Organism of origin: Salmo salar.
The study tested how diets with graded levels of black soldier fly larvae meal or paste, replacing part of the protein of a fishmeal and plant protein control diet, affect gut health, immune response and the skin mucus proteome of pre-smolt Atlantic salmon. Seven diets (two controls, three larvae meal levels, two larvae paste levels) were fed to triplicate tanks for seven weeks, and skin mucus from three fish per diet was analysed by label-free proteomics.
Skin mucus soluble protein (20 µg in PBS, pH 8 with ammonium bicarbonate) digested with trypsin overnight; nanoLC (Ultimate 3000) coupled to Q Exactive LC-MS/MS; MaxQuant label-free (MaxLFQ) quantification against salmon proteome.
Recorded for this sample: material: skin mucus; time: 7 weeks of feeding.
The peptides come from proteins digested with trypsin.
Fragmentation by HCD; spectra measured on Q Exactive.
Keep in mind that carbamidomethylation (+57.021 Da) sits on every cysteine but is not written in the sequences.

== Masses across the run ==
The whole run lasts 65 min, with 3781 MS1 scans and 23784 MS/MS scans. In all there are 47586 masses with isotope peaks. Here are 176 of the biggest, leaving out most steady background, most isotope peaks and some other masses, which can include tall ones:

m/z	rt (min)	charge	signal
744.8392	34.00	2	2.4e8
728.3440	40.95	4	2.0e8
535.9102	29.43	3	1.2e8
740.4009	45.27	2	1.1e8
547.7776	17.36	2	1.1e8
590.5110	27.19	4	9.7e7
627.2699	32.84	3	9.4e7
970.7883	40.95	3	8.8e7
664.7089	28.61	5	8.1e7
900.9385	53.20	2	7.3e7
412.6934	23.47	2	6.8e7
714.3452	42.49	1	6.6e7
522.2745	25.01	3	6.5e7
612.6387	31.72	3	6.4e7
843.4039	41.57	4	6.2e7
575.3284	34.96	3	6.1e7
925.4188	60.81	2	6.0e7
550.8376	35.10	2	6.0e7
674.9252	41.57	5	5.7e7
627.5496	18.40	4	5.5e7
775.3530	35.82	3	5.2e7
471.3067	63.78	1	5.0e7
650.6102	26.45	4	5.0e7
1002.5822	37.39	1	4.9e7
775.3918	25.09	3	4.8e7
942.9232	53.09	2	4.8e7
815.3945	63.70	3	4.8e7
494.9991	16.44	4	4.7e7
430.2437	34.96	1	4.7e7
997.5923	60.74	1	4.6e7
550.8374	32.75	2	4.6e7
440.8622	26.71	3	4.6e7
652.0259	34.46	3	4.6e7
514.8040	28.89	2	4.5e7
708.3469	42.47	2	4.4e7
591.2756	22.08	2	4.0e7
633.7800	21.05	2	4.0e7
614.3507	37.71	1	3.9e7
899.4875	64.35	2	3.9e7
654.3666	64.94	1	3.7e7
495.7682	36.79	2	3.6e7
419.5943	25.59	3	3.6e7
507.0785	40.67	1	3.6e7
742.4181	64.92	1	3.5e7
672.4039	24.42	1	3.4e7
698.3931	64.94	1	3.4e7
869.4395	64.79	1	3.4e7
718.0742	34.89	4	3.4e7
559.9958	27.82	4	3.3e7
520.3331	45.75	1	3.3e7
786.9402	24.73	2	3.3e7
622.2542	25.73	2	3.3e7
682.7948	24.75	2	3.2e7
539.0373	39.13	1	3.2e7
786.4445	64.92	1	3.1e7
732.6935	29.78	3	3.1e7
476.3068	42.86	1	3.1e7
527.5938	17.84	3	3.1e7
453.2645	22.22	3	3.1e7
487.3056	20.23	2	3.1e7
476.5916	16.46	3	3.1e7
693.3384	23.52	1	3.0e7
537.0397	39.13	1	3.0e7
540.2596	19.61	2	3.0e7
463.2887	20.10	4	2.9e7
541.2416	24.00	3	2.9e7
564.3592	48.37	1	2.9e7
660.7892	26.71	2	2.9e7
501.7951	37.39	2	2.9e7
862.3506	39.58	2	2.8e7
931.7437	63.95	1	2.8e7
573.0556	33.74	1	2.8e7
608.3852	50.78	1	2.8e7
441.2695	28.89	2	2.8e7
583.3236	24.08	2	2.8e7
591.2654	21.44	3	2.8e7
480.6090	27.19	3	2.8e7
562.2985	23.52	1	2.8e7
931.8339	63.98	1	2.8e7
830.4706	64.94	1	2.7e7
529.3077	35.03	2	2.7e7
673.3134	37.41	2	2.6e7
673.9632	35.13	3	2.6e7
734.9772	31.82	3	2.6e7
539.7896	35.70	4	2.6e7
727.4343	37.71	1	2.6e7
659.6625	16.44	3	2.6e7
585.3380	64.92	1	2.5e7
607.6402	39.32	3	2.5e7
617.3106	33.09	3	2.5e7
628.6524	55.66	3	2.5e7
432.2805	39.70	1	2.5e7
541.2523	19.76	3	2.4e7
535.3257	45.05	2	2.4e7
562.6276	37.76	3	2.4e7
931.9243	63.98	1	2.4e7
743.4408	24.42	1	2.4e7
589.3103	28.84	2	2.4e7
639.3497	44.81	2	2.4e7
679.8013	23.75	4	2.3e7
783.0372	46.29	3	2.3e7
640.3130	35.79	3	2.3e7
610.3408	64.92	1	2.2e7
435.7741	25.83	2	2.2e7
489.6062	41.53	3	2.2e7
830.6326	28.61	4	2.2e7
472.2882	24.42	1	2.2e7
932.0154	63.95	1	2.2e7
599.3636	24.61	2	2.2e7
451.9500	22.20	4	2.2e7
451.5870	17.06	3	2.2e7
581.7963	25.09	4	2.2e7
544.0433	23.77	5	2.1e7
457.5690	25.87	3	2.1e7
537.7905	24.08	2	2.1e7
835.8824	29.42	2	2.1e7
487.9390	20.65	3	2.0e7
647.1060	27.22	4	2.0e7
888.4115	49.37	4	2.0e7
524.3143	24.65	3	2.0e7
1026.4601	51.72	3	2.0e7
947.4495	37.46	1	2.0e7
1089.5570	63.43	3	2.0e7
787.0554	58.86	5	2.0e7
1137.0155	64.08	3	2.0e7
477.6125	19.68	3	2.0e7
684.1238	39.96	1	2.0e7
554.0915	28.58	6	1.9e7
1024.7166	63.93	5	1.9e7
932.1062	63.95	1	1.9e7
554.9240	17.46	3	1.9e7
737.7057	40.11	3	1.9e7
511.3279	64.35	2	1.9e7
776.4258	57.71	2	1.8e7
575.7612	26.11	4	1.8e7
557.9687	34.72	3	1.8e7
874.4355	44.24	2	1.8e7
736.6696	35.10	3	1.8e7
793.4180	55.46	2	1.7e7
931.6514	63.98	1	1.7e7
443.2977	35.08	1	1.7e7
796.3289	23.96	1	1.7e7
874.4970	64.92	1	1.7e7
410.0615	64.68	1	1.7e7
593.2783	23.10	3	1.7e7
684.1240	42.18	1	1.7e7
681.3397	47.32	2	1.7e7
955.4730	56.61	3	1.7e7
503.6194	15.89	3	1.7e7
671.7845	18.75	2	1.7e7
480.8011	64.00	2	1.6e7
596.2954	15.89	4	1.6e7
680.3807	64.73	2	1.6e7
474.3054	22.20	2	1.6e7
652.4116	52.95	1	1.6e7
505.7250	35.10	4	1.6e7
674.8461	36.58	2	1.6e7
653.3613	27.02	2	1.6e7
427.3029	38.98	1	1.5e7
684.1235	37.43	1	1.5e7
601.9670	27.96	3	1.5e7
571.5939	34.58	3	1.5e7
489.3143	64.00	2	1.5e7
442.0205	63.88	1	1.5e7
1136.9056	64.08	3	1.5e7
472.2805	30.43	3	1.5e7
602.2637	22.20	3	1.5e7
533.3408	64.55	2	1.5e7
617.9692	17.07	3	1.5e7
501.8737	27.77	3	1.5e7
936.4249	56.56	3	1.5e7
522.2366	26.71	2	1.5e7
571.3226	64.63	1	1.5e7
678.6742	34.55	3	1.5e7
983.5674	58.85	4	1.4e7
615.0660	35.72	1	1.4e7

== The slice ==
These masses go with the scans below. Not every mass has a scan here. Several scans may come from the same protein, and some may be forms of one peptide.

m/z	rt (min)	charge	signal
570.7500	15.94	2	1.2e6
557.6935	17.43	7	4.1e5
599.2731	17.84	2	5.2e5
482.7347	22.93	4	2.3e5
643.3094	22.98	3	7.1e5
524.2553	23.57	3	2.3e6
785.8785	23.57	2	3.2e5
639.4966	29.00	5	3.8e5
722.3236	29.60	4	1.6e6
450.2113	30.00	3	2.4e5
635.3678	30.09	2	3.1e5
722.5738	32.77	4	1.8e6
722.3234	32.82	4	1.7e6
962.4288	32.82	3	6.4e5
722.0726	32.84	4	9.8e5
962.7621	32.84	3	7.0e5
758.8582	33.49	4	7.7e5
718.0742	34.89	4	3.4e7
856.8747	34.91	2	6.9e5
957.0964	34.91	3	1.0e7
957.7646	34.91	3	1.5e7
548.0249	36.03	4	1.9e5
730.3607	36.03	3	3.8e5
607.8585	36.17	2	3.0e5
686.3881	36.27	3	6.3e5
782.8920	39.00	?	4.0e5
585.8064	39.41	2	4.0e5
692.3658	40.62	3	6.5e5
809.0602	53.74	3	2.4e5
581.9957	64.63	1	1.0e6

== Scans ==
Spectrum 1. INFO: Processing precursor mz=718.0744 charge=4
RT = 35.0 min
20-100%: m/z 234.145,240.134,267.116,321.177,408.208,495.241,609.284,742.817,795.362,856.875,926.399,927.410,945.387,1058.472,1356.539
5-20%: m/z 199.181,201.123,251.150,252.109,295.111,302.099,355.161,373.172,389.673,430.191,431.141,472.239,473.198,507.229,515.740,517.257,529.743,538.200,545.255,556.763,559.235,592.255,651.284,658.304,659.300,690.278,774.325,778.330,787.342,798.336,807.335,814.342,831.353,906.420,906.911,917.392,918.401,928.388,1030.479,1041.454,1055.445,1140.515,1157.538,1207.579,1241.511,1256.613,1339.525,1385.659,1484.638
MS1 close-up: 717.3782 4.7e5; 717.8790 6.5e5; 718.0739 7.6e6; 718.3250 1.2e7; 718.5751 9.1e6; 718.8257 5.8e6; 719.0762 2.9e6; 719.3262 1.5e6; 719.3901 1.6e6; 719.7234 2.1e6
ID: MYLHNDGNLVVEKDGEEMWNSSSSK - 0.99
Source protein: Mannose-specific lectin (LOC106597230, A0A1S3QW80)
Peak labels:
y2	234.145
y3	321.177
y4	408.208
y5	495.241
y6	609.284
y7	795.362
y8	926.399
y9	1055.445
y11	1241.511
y12	1356.539
y13	1484.638
y13++	742.817
y14++	807.335
y15++	856.875
b2	295.111
b4	545.255
b5	659.300
b6	774.325
b7	831.353
b8	945.387
b8++	473.198
b9	1058.472
b9++	529.743
b10	1157.538
b11	1256.613
b12	1385.659
y6-NH3	592.255
y7-NH3	778.330
y7-NH3++	389.673
y14-H2O++	798.336
b9-NH3	1041.454
b10-NH3	1140.515
a2	267.116
a4	517.257
a8	917.392
a9	1030.479
int. LH	251.150
int. HN	252.109
int. DGE	302.099
int. EKD-H2O	355.161
int. EKD	373.172
int. EKDG	430.191
int. DGEE	431.141
int. VEKD	472.239
a8 isotope	918.401
y8 isotope	927.410

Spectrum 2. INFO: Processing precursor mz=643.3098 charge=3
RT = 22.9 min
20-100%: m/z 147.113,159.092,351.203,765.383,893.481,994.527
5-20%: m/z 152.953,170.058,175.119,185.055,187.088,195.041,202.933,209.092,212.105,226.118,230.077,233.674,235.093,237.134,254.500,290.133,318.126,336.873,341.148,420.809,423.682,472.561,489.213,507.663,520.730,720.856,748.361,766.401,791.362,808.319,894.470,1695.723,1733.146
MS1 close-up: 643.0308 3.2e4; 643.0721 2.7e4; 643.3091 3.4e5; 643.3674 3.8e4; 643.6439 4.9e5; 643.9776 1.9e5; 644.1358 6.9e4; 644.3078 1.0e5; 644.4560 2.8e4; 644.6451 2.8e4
ID: DNKMMWQTKSQAQGFK - 0.90
Source protein: Mannose-specific lectin (LOC106597230, A0A1S3QW80)
Peak labels:
y1	147.113
y3	351.203
y7	765.383
y8	893.481
y9	994.527
b2	230.077
b4	489.213
y7-NH3	748.361
b3-NH3	341.148
int. MW-CO	290.133
int. MW	318.126
W immonium	159.092

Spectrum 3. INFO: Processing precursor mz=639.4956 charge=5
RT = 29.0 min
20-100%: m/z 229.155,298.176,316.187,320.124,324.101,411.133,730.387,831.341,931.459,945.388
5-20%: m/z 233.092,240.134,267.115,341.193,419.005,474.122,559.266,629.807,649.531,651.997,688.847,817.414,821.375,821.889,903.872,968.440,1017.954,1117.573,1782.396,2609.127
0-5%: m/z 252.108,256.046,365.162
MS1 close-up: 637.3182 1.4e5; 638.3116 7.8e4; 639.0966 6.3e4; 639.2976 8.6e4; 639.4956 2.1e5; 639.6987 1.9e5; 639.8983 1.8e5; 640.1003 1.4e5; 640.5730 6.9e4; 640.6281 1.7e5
ID: MYLHNDGNLVVEKDGEEMWNSSSSKGHK isolated at M+2 - 0.90
Source protein: Mannose-specific lectin (LOC106597230, A0A1S3QW80)
Peak labels:
y3	341.193
y7	730.387
y8	817.414
y9	931.459
y10++	559.266
y17++	968.440
y18++	1017.954
b7	831.341
b8	945.388
b21+++	821.375
a2	267.115

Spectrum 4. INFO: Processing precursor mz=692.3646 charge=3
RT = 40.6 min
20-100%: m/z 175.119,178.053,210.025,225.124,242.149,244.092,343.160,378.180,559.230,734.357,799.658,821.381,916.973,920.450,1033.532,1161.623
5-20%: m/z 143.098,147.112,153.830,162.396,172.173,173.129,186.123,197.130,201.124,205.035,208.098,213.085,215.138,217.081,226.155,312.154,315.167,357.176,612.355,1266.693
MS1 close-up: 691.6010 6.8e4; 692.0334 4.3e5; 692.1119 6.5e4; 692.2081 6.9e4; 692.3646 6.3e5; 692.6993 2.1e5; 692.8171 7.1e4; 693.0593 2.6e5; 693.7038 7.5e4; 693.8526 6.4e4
ID: LQSEVNELKIVSDQLCAK isolated at M+1 - 0.90
Source protein: IST1 homolog (K0174, C0HAI6)
Peak labels:
y1	147.112
y3	378.180
y7	821.381
y8	920.450
y9	1033.532
y10	1161.623
y16++	916.973
b2	242.149
y2-NH3	201.124
b2-NH3	225.124
b3-NH3	312.154
int. SE	217.081
int. NE	244.092
int. EVN	343.160
int. NEL	357.176

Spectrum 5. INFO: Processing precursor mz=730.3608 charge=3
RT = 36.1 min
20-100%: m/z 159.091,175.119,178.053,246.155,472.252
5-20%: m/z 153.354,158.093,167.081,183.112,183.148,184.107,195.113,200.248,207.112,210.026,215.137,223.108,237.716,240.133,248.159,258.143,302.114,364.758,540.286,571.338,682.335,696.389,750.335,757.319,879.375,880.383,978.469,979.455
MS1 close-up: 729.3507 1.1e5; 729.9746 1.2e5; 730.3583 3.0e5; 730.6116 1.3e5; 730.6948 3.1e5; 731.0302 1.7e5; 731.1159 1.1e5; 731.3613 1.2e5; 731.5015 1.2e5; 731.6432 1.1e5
ID: YSFDKTLVKEVEYDPEAR - 0.90
Source protein: Tumor-associated calcium signal transducer 2 isoform X1 (LOC106576762, A0A1S3N2R2)
Peak labels:
y1	175.119
y2	246.155
y4	472.252
y6	750.335
y7	879.375
y8	978.469
y1-NH3	158.093
a2	223.108
int. TL	215.137
int. KE-H2O	240.133
int. KE	258.143

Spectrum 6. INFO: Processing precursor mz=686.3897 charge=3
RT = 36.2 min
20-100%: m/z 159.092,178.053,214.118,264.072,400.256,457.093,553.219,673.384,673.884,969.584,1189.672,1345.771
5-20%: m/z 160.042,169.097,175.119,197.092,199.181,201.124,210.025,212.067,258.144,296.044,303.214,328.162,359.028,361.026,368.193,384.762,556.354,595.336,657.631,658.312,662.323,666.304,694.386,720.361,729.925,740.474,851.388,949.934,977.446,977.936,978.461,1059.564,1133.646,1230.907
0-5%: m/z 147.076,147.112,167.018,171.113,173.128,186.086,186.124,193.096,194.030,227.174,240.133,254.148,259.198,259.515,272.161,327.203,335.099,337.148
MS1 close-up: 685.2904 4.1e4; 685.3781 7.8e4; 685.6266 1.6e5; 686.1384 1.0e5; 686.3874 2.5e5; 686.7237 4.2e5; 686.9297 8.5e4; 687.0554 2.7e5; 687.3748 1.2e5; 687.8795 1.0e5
ID: VNNASLIGVGYTQALRPGVK - 0.99
Source protein: Non-selective voltage-gated ion channel VDAC3 (LOC106585056, A0A1S3PF95)
Peak labels:
y1	147.112
y4	400.256
y5	556.354
y7	740.474
y9	969.584
y11	1189.672
y11++	595.336
y13	1345.771
y13++	673.384
y14++	729.925
b2	214.118
b3	328.162
b2-NH3	197.092
b7-H2O	694.386
a2	186.124
int. PGV	254.148
int. ASL	272.161
int. IGVG	327.203
y13++ isotope	673.884

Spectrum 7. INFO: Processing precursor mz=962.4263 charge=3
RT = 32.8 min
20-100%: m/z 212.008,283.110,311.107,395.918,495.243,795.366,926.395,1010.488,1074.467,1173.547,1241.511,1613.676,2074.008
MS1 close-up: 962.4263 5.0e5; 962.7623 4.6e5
Compared with scan 1, the neutral mass is about 15.99 Da heavier. Shared peaks include that scan's y5, y7, y8 and y11. Shifted by that mass: scan 1's b2 to 311.107, b9 to 1074.467, b10 to 1173.547.
ID: M(+15.99)YLHNDGNLVVEKDGEEMWNSSSSK - 0.90
Source protein: Mannose-specific lectin (LOC106597230, A0A1S3QW80)
Peak labels:
y5	495.243
y7	795.366
y8	926.395
y11	1241.511
y14	1613.676
b2	311.107
b9	1074.467
b10	1173.547
a2	283.110

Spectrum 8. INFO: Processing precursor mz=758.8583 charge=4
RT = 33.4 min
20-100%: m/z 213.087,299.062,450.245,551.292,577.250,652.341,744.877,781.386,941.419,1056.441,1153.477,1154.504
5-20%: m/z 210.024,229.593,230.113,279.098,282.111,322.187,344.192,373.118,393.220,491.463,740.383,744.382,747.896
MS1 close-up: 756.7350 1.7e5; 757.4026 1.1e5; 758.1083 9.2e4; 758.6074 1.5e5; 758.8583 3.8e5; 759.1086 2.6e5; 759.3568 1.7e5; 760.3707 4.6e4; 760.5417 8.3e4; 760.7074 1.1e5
ID: TGGKPVKTAFVDNDGIYDPDCETTGAFR isolated at M+1 - 0.90
Source protein: Tumor-associated calcium signal transducer 2 isoform X1 (LOC106576762, A0A1S3N2R2)
Peak labels:
y2	322.187
y3	393.220
y4	450.245
y5	551.292
y6	652.341
y7	781.386
y8	941.419
y9	1056.441
y10	1153.477
y10++	577.250
b4	344.192
b15++	744.382
int. DP	213.087
int. TGA	230.113
int. YD	279.098
int. PDC	373.118
b15++ isotope	744.877

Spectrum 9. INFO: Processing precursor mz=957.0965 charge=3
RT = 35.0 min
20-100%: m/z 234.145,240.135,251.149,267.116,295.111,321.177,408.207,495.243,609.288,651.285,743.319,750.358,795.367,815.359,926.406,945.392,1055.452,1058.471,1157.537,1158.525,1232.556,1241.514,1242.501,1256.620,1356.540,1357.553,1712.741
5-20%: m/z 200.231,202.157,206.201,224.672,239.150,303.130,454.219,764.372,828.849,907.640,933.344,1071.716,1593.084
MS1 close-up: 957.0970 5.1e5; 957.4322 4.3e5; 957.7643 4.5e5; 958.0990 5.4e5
The same neutral mass as scan 1, in a different charge state and at about the same time. Recurring here: that scan's y4, y5, y6, y7, y8, y9, y11 and y12.
ID: MYLHNDGNLVVEKDGEEMWNSSSSK - 0.99
Source protein: Mannose-specific lectin (LOC106597230, A0A1S3QW80)
Peak labels:
y2	234.145
y3	321.177
y4	408.207
y5	495.243
y6	609.288
y7	795.367
y8	926.406
y9	1055.452
y11	1241.514
y12	1356.540
y15	1712.741
b2	295.111
b8	945.392
b9	1058.471
b10	1157.537
b11	1256.620
a2	267.116
int. LH	251.149
y12 isotope	1357.553

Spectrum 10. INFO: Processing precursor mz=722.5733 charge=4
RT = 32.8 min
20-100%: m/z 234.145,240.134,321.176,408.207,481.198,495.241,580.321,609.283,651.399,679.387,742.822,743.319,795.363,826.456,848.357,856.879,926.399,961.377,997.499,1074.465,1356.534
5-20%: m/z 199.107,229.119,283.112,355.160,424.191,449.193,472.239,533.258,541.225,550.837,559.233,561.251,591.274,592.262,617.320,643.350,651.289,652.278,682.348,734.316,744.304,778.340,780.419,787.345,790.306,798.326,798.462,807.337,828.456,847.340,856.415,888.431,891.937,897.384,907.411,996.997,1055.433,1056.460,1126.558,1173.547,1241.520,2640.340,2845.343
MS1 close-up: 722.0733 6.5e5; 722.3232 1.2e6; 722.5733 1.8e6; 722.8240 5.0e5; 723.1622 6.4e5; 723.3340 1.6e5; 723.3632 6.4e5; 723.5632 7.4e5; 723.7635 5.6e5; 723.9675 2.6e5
ID: M(+15.99)YLHNDGNLVVEKDGEEMWNSSSSK isolated at M+2 - 0.99
Source protein: Mannose-specific lectin (LOC106597230, A0A1S3QW80)
Peak labels:
y2	234.145
y3	321.176
y4	408.207
y5	495.241
y6	609.283
y7	795.363
y8	926.399
y9	1055.433
y11	1241.520
y12	1356.534
y13++	742.822
y14++	807.337
y15++	856.879
b3	424.191
b4	561.251
b6	790.306
b7	847.340
b8	961.377
b8++	481.198
b9	1074.465
b10	1173.547
y6-H2O	591.274
y6-NH3	592.262
y7-NH3	778.340
y13-NH3++	734.316
y14-H2O++	798.326
y15-NH3++	848.357
b8-CH4SO	897.384
b9-H2O	1056.460
b16-NH3++	907.411
a2	283.112
int. VE	229.119
int. VEKD	472.239
y13++ isotope	743.319

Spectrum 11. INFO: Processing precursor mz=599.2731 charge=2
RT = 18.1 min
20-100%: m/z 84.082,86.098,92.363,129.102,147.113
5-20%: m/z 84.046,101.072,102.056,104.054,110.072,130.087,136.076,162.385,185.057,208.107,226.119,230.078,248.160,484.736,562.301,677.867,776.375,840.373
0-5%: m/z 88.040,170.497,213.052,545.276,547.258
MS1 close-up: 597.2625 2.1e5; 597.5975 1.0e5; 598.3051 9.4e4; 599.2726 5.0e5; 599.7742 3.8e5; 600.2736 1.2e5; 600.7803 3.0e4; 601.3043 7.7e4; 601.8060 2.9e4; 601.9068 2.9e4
ID: DNKMM(+15.99)WQTK - 0.55; DNKM(+15.99)MWQTK - 0.45
Source protein: Mannose-specific lectin (LOC106597230, A0A1S3QW80)
Peak labels for the leading candidate:
y1	147.113
y2	248.160
y4	562.301
y6	840.373
y7++	484.736
b2	230.078
y1-H2O	129.102
y1-NH3	130.087
y4-NH3	545.276
y6-CH4SO	776.375
b2-NH3	213.052
a1	88.040
Q-NH3 immonium	84.046
K-NH3 immonium	84.082
Q immonium	101.072
M immonium	104.054

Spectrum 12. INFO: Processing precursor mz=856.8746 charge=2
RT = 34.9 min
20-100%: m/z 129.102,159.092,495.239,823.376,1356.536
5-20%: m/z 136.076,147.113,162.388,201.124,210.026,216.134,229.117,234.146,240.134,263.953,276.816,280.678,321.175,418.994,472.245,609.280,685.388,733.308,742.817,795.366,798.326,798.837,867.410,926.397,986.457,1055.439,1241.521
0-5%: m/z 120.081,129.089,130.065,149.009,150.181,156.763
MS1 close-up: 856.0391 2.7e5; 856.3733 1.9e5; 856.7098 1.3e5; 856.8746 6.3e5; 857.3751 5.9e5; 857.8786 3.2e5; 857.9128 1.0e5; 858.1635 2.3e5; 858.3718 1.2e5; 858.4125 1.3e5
Relative to scan 9, this peptide measures about 1156.53 Da lighter. The two peak together, so the shorter may have broken off the longer in the ion source. Recurring here: scan 9's y3, y5, y6, y7, y8, y9, y11 and y12.
ID: VEKDGEEMWNSSSSK - 0.99
Source protein: Mannose-specific lectin (LOC106597230, A0A1S3QW80)
Peak labels:
y1	147.113
y2	234.146
y3	321.175
y5	495.239
y6	609.280
y7	795.366
y8	926.397
y9	1055.439
y11	1241.521
y12	1356.536
y13++	742.817
b2	229.117
b4	472.245
y1-H2O	129.102
y2-H2O	216.134
y14-H2O++	798.326
y14-NH3++	798.837
a2	201.124
W immonium	159.092

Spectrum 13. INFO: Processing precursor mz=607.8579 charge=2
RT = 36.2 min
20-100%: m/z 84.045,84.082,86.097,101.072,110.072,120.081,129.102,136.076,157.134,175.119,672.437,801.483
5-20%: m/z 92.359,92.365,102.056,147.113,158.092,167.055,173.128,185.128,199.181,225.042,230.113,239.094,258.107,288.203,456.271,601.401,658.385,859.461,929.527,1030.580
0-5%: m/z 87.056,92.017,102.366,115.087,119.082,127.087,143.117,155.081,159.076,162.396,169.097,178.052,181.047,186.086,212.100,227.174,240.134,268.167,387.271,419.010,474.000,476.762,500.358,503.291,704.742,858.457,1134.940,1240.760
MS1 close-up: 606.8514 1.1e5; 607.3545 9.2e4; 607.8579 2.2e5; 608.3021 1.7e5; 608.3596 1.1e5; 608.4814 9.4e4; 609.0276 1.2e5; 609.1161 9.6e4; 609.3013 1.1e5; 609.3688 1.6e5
ID: ALTQEATLVLR - 0.99
Source protein: Pseudouridine-5'-phosphatase (HDD1A, B5XA20)
Peak labels:
y1	175.119
y2	288.203
y3	387.271
y4	500.358
y5	601.401
y6	672.437
y7	801.483
y8	929.527
y9	1030.580
b2	185.128
y1-NH3	158.092
y8-H2O++	456.271
b3-H2O	268.167
a2	157.134
E-H2O immonium	84.045
L/I immonium	86.097
Q immonium	101.072
E immonium	102.056

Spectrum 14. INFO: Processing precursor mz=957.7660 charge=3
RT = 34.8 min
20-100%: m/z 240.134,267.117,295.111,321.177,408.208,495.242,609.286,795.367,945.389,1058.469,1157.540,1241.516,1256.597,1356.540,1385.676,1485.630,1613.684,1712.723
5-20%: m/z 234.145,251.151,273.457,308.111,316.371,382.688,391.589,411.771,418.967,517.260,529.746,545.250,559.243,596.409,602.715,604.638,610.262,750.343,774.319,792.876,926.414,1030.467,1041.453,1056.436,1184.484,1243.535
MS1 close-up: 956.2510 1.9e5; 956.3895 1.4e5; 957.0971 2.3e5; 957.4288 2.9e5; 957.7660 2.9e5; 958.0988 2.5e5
ID: MYLHNDGNLVVEKDGEEMWNSSSSK isolated at M+2 - 0.99
Source protein: Mannose-specific lectin (LOC106597230, A0A1S3QW80)
Peak labels:
y2	234.145
y3	321.177
y4	408.208
y5	495.242
y6	609.286
y7	795.367
y8	926.414
y10	1184.484
y11	1241.516
y12	1356.540
y14	1613.684
y15	1712.723
b2	295.111
b4	545.250
b6	774.319
b8	945.389
b9	1058.469
b9++	529.746
b10	1157.540
b11	1256.597
b12	1385.676
b9-NH3	1041.453
a2	267.117
a4	517.260
int. LH	251.151

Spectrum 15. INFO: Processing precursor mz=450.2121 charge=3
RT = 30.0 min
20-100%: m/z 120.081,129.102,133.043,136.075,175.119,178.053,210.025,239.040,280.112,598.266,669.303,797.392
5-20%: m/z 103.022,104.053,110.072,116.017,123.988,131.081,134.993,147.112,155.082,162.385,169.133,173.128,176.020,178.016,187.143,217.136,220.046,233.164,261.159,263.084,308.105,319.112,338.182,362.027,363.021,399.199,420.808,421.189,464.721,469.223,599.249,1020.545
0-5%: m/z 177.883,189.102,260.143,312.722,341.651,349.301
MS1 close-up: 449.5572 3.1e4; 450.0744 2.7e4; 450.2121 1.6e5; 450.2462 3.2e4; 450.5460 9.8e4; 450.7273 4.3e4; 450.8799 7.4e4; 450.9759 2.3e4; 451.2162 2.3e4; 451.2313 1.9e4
ID: CFLMKAEMYR - 0.99
Source protein: Tumor-associated calcium signal transducer 2 isoform X1 (LOC106576762, A0A1S3N2R2)
Peak labels:
y1	175.119
y2	338.182
y3	469.223
y4	598.266
y5	669.303
y6	797.392
y6++	399.199
y7++	464.721
b2	308.105
b3	421.189
a1	133.043
a2	280.112
int. FL-CO	233.164
int. MK	260.143
int. FL	261.159
M immonium	104.053
F immonium	120.081
Y immonium	136.075

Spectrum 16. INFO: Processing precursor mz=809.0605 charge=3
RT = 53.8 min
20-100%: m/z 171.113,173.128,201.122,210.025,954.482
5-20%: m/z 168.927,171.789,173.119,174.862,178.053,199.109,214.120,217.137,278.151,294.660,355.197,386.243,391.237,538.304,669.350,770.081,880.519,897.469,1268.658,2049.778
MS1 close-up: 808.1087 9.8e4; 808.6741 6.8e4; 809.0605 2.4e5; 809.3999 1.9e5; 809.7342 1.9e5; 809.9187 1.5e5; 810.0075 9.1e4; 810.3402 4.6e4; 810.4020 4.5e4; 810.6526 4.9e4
ID: GLEPEKIIGATDSCGDLMFLMK - 0.90
Source protein: Chromobox protein homolog 5 (cbx5, A0A1S3LKA5)
Peak labels:
y2	278.151
y3	391.237
y4	538.304
y5	669.350
y7	897.469
y8	954.482
b2	171.113
b8	880.519
int. PEK	355.197

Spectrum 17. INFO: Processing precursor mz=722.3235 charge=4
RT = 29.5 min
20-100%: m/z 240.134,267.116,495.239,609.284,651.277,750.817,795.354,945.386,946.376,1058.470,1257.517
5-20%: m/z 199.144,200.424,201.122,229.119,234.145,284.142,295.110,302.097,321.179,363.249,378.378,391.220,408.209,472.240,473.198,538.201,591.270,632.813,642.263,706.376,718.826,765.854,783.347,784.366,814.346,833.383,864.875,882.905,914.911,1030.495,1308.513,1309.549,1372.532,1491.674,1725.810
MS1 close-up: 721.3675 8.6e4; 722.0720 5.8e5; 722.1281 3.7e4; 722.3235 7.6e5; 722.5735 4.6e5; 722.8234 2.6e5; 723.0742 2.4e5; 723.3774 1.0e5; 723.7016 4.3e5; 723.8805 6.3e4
ID: MYLHNDGNLVVEKDGEEM(+15.99)WNSSSSK isolated at M+1 - 0.99
Source protein: Mannose-specific lectin (LOC106597230, A0A1S3QW80)
Peak labels:
y2	234.145
y3	321.179
y4	408.209
y5	495.239
y6	609.284
y7	795.354
y11	1257.517
y12	1372.532
y13++	750.817
y15++	864.875
b2	295.110
b8	945.386
b8++	473.198
b9	1058.470
y6-H2O	591.270
b5-NH3	642.263
a2	267.116
int. VV	199.144
int. VE-CO	201.122
int. VE	229.119
int. DGE	302.097
int. VEKD	472.240

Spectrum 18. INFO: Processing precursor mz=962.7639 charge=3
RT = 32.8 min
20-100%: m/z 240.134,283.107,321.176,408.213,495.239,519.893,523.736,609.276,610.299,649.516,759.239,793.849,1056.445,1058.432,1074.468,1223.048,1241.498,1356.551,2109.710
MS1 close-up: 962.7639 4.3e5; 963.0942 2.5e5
ID: M(+15.99)YLHNDGNLVVEKDGEEMWNSSSSK isolated at M+1 - 0.90
Source protein: Mannose-specific lectin (LOC106597230, A0A1S3QW80)
Peak labels:
y3	321.176
y4	408.213
y5	495.239
y6	609.276
y11	1241.498
y12	1356.551
b9	1074.468
y22-NH3++	1223.048
b9-H2O	1056.445
a2	283.107

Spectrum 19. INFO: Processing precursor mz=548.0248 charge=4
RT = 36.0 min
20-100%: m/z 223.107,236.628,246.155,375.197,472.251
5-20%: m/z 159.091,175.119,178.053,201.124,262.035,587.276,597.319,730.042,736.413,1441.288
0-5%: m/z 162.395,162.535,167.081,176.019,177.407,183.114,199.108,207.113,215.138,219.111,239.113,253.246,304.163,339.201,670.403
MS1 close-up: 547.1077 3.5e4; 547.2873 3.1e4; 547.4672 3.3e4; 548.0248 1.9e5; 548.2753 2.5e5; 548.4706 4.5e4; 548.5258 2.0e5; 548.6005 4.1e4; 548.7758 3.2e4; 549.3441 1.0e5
Same neutral mass as scan 5, in a different charge state and at about the same time. Recurring here: that scan's y1, y2 and y4.
ID: YSFDKTLVKEVEYDPEAR - 0.90
Source protein: Tumor-associated calcium signal transducer 2 isoform X1 (LOC106576762, A0A1S3N2R2)
Peak labels:
y1	175.119
y2	246.155
y3	375.197
y4	472.251
y4++	236.628
y5	587.276
a2	223.107
int. TL	215.138

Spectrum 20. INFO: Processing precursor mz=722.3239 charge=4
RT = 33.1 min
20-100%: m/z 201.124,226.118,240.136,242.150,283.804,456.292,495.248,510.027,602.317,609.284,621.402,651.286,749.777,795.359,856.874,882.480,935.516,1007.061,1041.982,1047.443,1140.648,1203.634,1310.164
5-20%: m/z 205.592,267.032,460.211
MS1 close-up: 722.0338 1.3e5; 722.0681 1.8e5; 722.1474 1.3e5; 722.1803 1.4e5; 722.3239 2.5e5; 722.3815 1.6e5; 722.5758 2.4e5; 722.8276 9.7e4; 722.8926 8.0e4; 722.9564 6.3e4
ID: M(+15.99)YLHNDGNLVVEKDGEEMWNSSSSK isolated at M+1 - 0.55
Source protein: Mannose-specific lectin (LOC106597230, A0A1S3QW80), if the peptide is right
Peak labels:
y5	495.248
y6	609.284
y7	795.359
y15++	856.874

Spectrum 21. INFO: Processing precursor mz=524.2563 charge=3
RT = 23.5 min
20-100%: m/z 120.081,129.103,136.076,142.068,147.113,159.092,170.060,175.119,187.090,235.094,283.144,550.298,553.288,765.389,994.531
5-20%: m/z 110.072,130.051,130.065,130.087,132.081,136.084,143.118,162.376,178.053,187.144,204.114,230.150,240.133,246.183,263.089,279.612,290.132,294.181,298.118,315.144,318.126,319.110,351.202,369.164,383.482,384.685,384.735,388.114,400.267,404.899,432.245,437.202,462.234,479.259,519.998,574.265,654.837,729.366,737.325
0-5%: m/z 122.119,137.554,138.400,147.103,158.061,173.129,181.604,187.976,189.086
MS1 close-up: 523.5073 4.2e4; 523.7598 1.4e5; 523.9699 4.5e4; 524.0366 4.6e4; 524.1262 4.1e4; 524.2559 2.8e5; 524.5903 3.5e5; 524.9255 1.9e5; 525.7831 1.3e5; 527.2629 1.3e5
Relative to scan 2, the neutral mass is about 357.16 Da lighter. Shared peaks include scan 2's y1, y3, y7 and y9.
ID: MMWQTKSQAQGFK - 0.99
Source protein: Mannose-specific lectin (LOC106597230, A0A1S3QW80)
Peak labels:
y1	147.113
y2	294.181
y3	351.202
y4	479.259
y4++	240.133
y5	550.298
y7	765.389
y9	994.531
y11++	654.837
b2	263.089
y1-H2O	129.103
y1-NH3	130.087
y4-NH3	462.234
y10-NH3++	553.288
a2	235.094
int. TK	230.150
int. MW-CO	290.132
int. WQ	315.144
int. MW	318.126
F immonium	120.081
W immonium	159.092

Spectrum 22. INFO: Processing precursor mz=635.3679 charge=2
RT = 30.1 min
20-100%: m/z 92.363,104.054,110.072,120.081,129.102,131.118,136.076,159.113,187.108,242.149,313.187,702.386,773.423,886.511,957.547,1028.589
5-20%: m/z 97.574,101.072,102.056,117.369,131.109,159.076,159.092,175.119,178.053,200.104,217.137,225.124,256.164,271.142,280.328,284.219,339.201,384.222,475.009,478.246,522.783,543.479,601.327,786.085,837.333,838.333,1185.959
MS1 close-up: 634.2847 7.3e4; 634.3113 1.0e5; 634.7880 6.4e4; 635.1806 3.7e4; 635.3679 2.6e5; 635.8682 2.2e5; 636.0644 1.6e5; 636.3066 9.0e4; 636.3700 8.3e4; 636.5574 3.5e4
ID: LQAAIATAIQNR - 0.99
Source protein: Tumor-associated calcium signal transducer 2 isoform X1 (LOC106576762, A0A1S3N2R2)
Peak labels:
y1	175.119
y6	702.386
y7	773.423
y8	886.511
y9	957.547
y10	1028.589
b2	242.149
b3	313.187
b4	384.222
b2-NH3	225.124
int. QA	200.104
int. AAI	256.164
int. QAA	271.142
Q immonium	101.072

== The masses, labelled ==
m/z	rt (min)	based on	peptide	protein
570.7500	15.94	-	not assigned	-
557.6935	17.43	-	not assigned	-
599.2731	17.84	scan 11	DNKMM(+15.99)WQTK (site uncertain)	Mannose-specific lectin (A0A1S3QW80)
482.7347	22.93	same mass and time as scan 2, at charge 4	DNKMMWQTKSQAQGFK	Mannose-specific lectin (A0A1S3QW80)
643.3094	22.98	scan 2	DNKMMWQTKSQAQGFK	Mannose-specific lectin (A0A1S3QW80)
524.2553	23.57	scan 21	MMWQTKSQAQGFK	Mannose-specific lectin (A0A1S3QW80)
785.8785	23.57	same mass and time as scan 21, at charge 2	MMWQTKSQAQGFK	Mannose-specific lectin (A0A1S3QW80)
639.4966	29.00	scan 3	MYLHNDGNLVVEKDGEEMWNSSSSKGHK isolated at M+2	Mannose-specific lectin (A0A1S3QW80)
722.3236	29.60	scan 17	MYLHNDGNLVVEKDGEEM(+15.99)WNSSSSK isolated at M+1	Mannose-specific lectin (A0A1S3QW80)
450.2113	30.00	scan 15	CFLMKAEMYR	Tumor-associated calcium signal transducer 2 isoform X1 (A0A1S3N2R2)
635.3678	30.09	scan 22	LQAAIATAIQNR	Tumor-associated calcium signal transducer 2 isoform X1 (A0A1S3N2R2)
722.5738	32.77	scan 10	M(+15.99)YLHNDGNLVVEKDGEEMWNSSSSK isolated at M+2	Mannose-specific lectin (A0A1S3QW80)
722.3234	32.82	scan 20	M(+15.99)YLHNDGNLVVEKDGEEMWNSSSSK isolated at M+1 (uncertain)	Mannose-specific lectin (A0A1S3QW80), if the peptide is right
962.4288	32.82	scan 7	M(+15.99)YLHNDGNLVVEKDGEEMWNSSSSK	Mannose-specific lectin (A0A1S3QW80)
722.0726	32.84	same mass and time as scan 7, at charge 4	M(+15.99)YLHNDGNLVVEKDGEEMWNSSSSK	Mannose-specific lectin (A0A1S3QW80)
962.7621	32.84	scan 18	M(+15.99)YLHNDGNLVVEKDGEEMWNSSSSK isolated at M+1	Mannose-specific lectin (A0A1S3QW80)
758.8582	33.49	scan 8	TGGKPVKTAFVDNDGIYDPDCETTGAFR isolated at M+1	Tumor-associated calcium signal transducer 2 isoform X1 (A0A1S3N2R2)
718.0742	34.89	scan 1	MYLHNDGNLVVEKDGEEMWNSSSSK	Mannose-specific lectin (A0A1S3QW80)
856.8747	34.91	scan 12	VEKDGEEMWNSSSSK	Mannose-specific lectin (A0A1S3QW80)
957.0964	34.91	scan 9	MYLHNDGNLVVEKDGEEMWNSSSSK	Mannose-specific lectin (A0A1S3QW80)
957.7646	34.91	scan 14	MYLHNDGNLVVEKDGEEMWNSSSSK isolated at M+2	Mannose-specific lectin (A0A1S3QW80)
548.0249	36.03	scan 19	YSFDKTLVKEVEYDPEAR	Tumor-associated calcium signal transducer 2 isoform X1 (A0A1S3N2R2)
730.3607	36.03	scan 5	YSFDKTLVKEVEYDPEAR	Tumor-associated calcium signal transducer 2 isoform X1 (A0A1S3N2R2)
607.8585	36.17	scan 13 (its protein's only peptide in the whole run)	ALTQEATLVLR	HDD1A (rests on one peptide)
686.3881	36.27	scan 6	VNNASLIGVGYTQALRPGVK	Non-selective voltage-gated ion channel VDAC3 (A0A1S3PF95)
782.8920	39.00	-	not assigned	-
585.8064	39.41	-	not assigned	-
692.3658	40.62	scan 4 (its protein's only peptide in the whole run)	LQSEVNELKIVSDQLCAK isolated at M+1	IST1 homolog (C0HAI6) (rests on one peptide)
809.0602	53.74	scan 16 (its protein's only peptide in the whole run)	GLEPEKIIGATDSCGDLMFLMK	cbx5 (rests on one peptide)
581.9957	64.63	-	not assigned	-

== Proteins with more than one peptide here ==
- Scans 1, 2, 3, 7, 9, 10, 11, 12, 14, 17, 18 and 21: 6 peptides of Mannose-specific lectin (LOC106597230, A0A1S3QW80). These scans cover residues 71-86 and 90-117 of its 118 residues. Scan 20 may belong here too.
- Scans 5, 8, 15, 19 and 22: 4 peptides of Tumor-associated calcium signal transducer 2 isoform X1 (LOC106576762, A0A1S3N2R2). These scans cover residues 83-92, 101-128 and 185-214 of its 328 residues.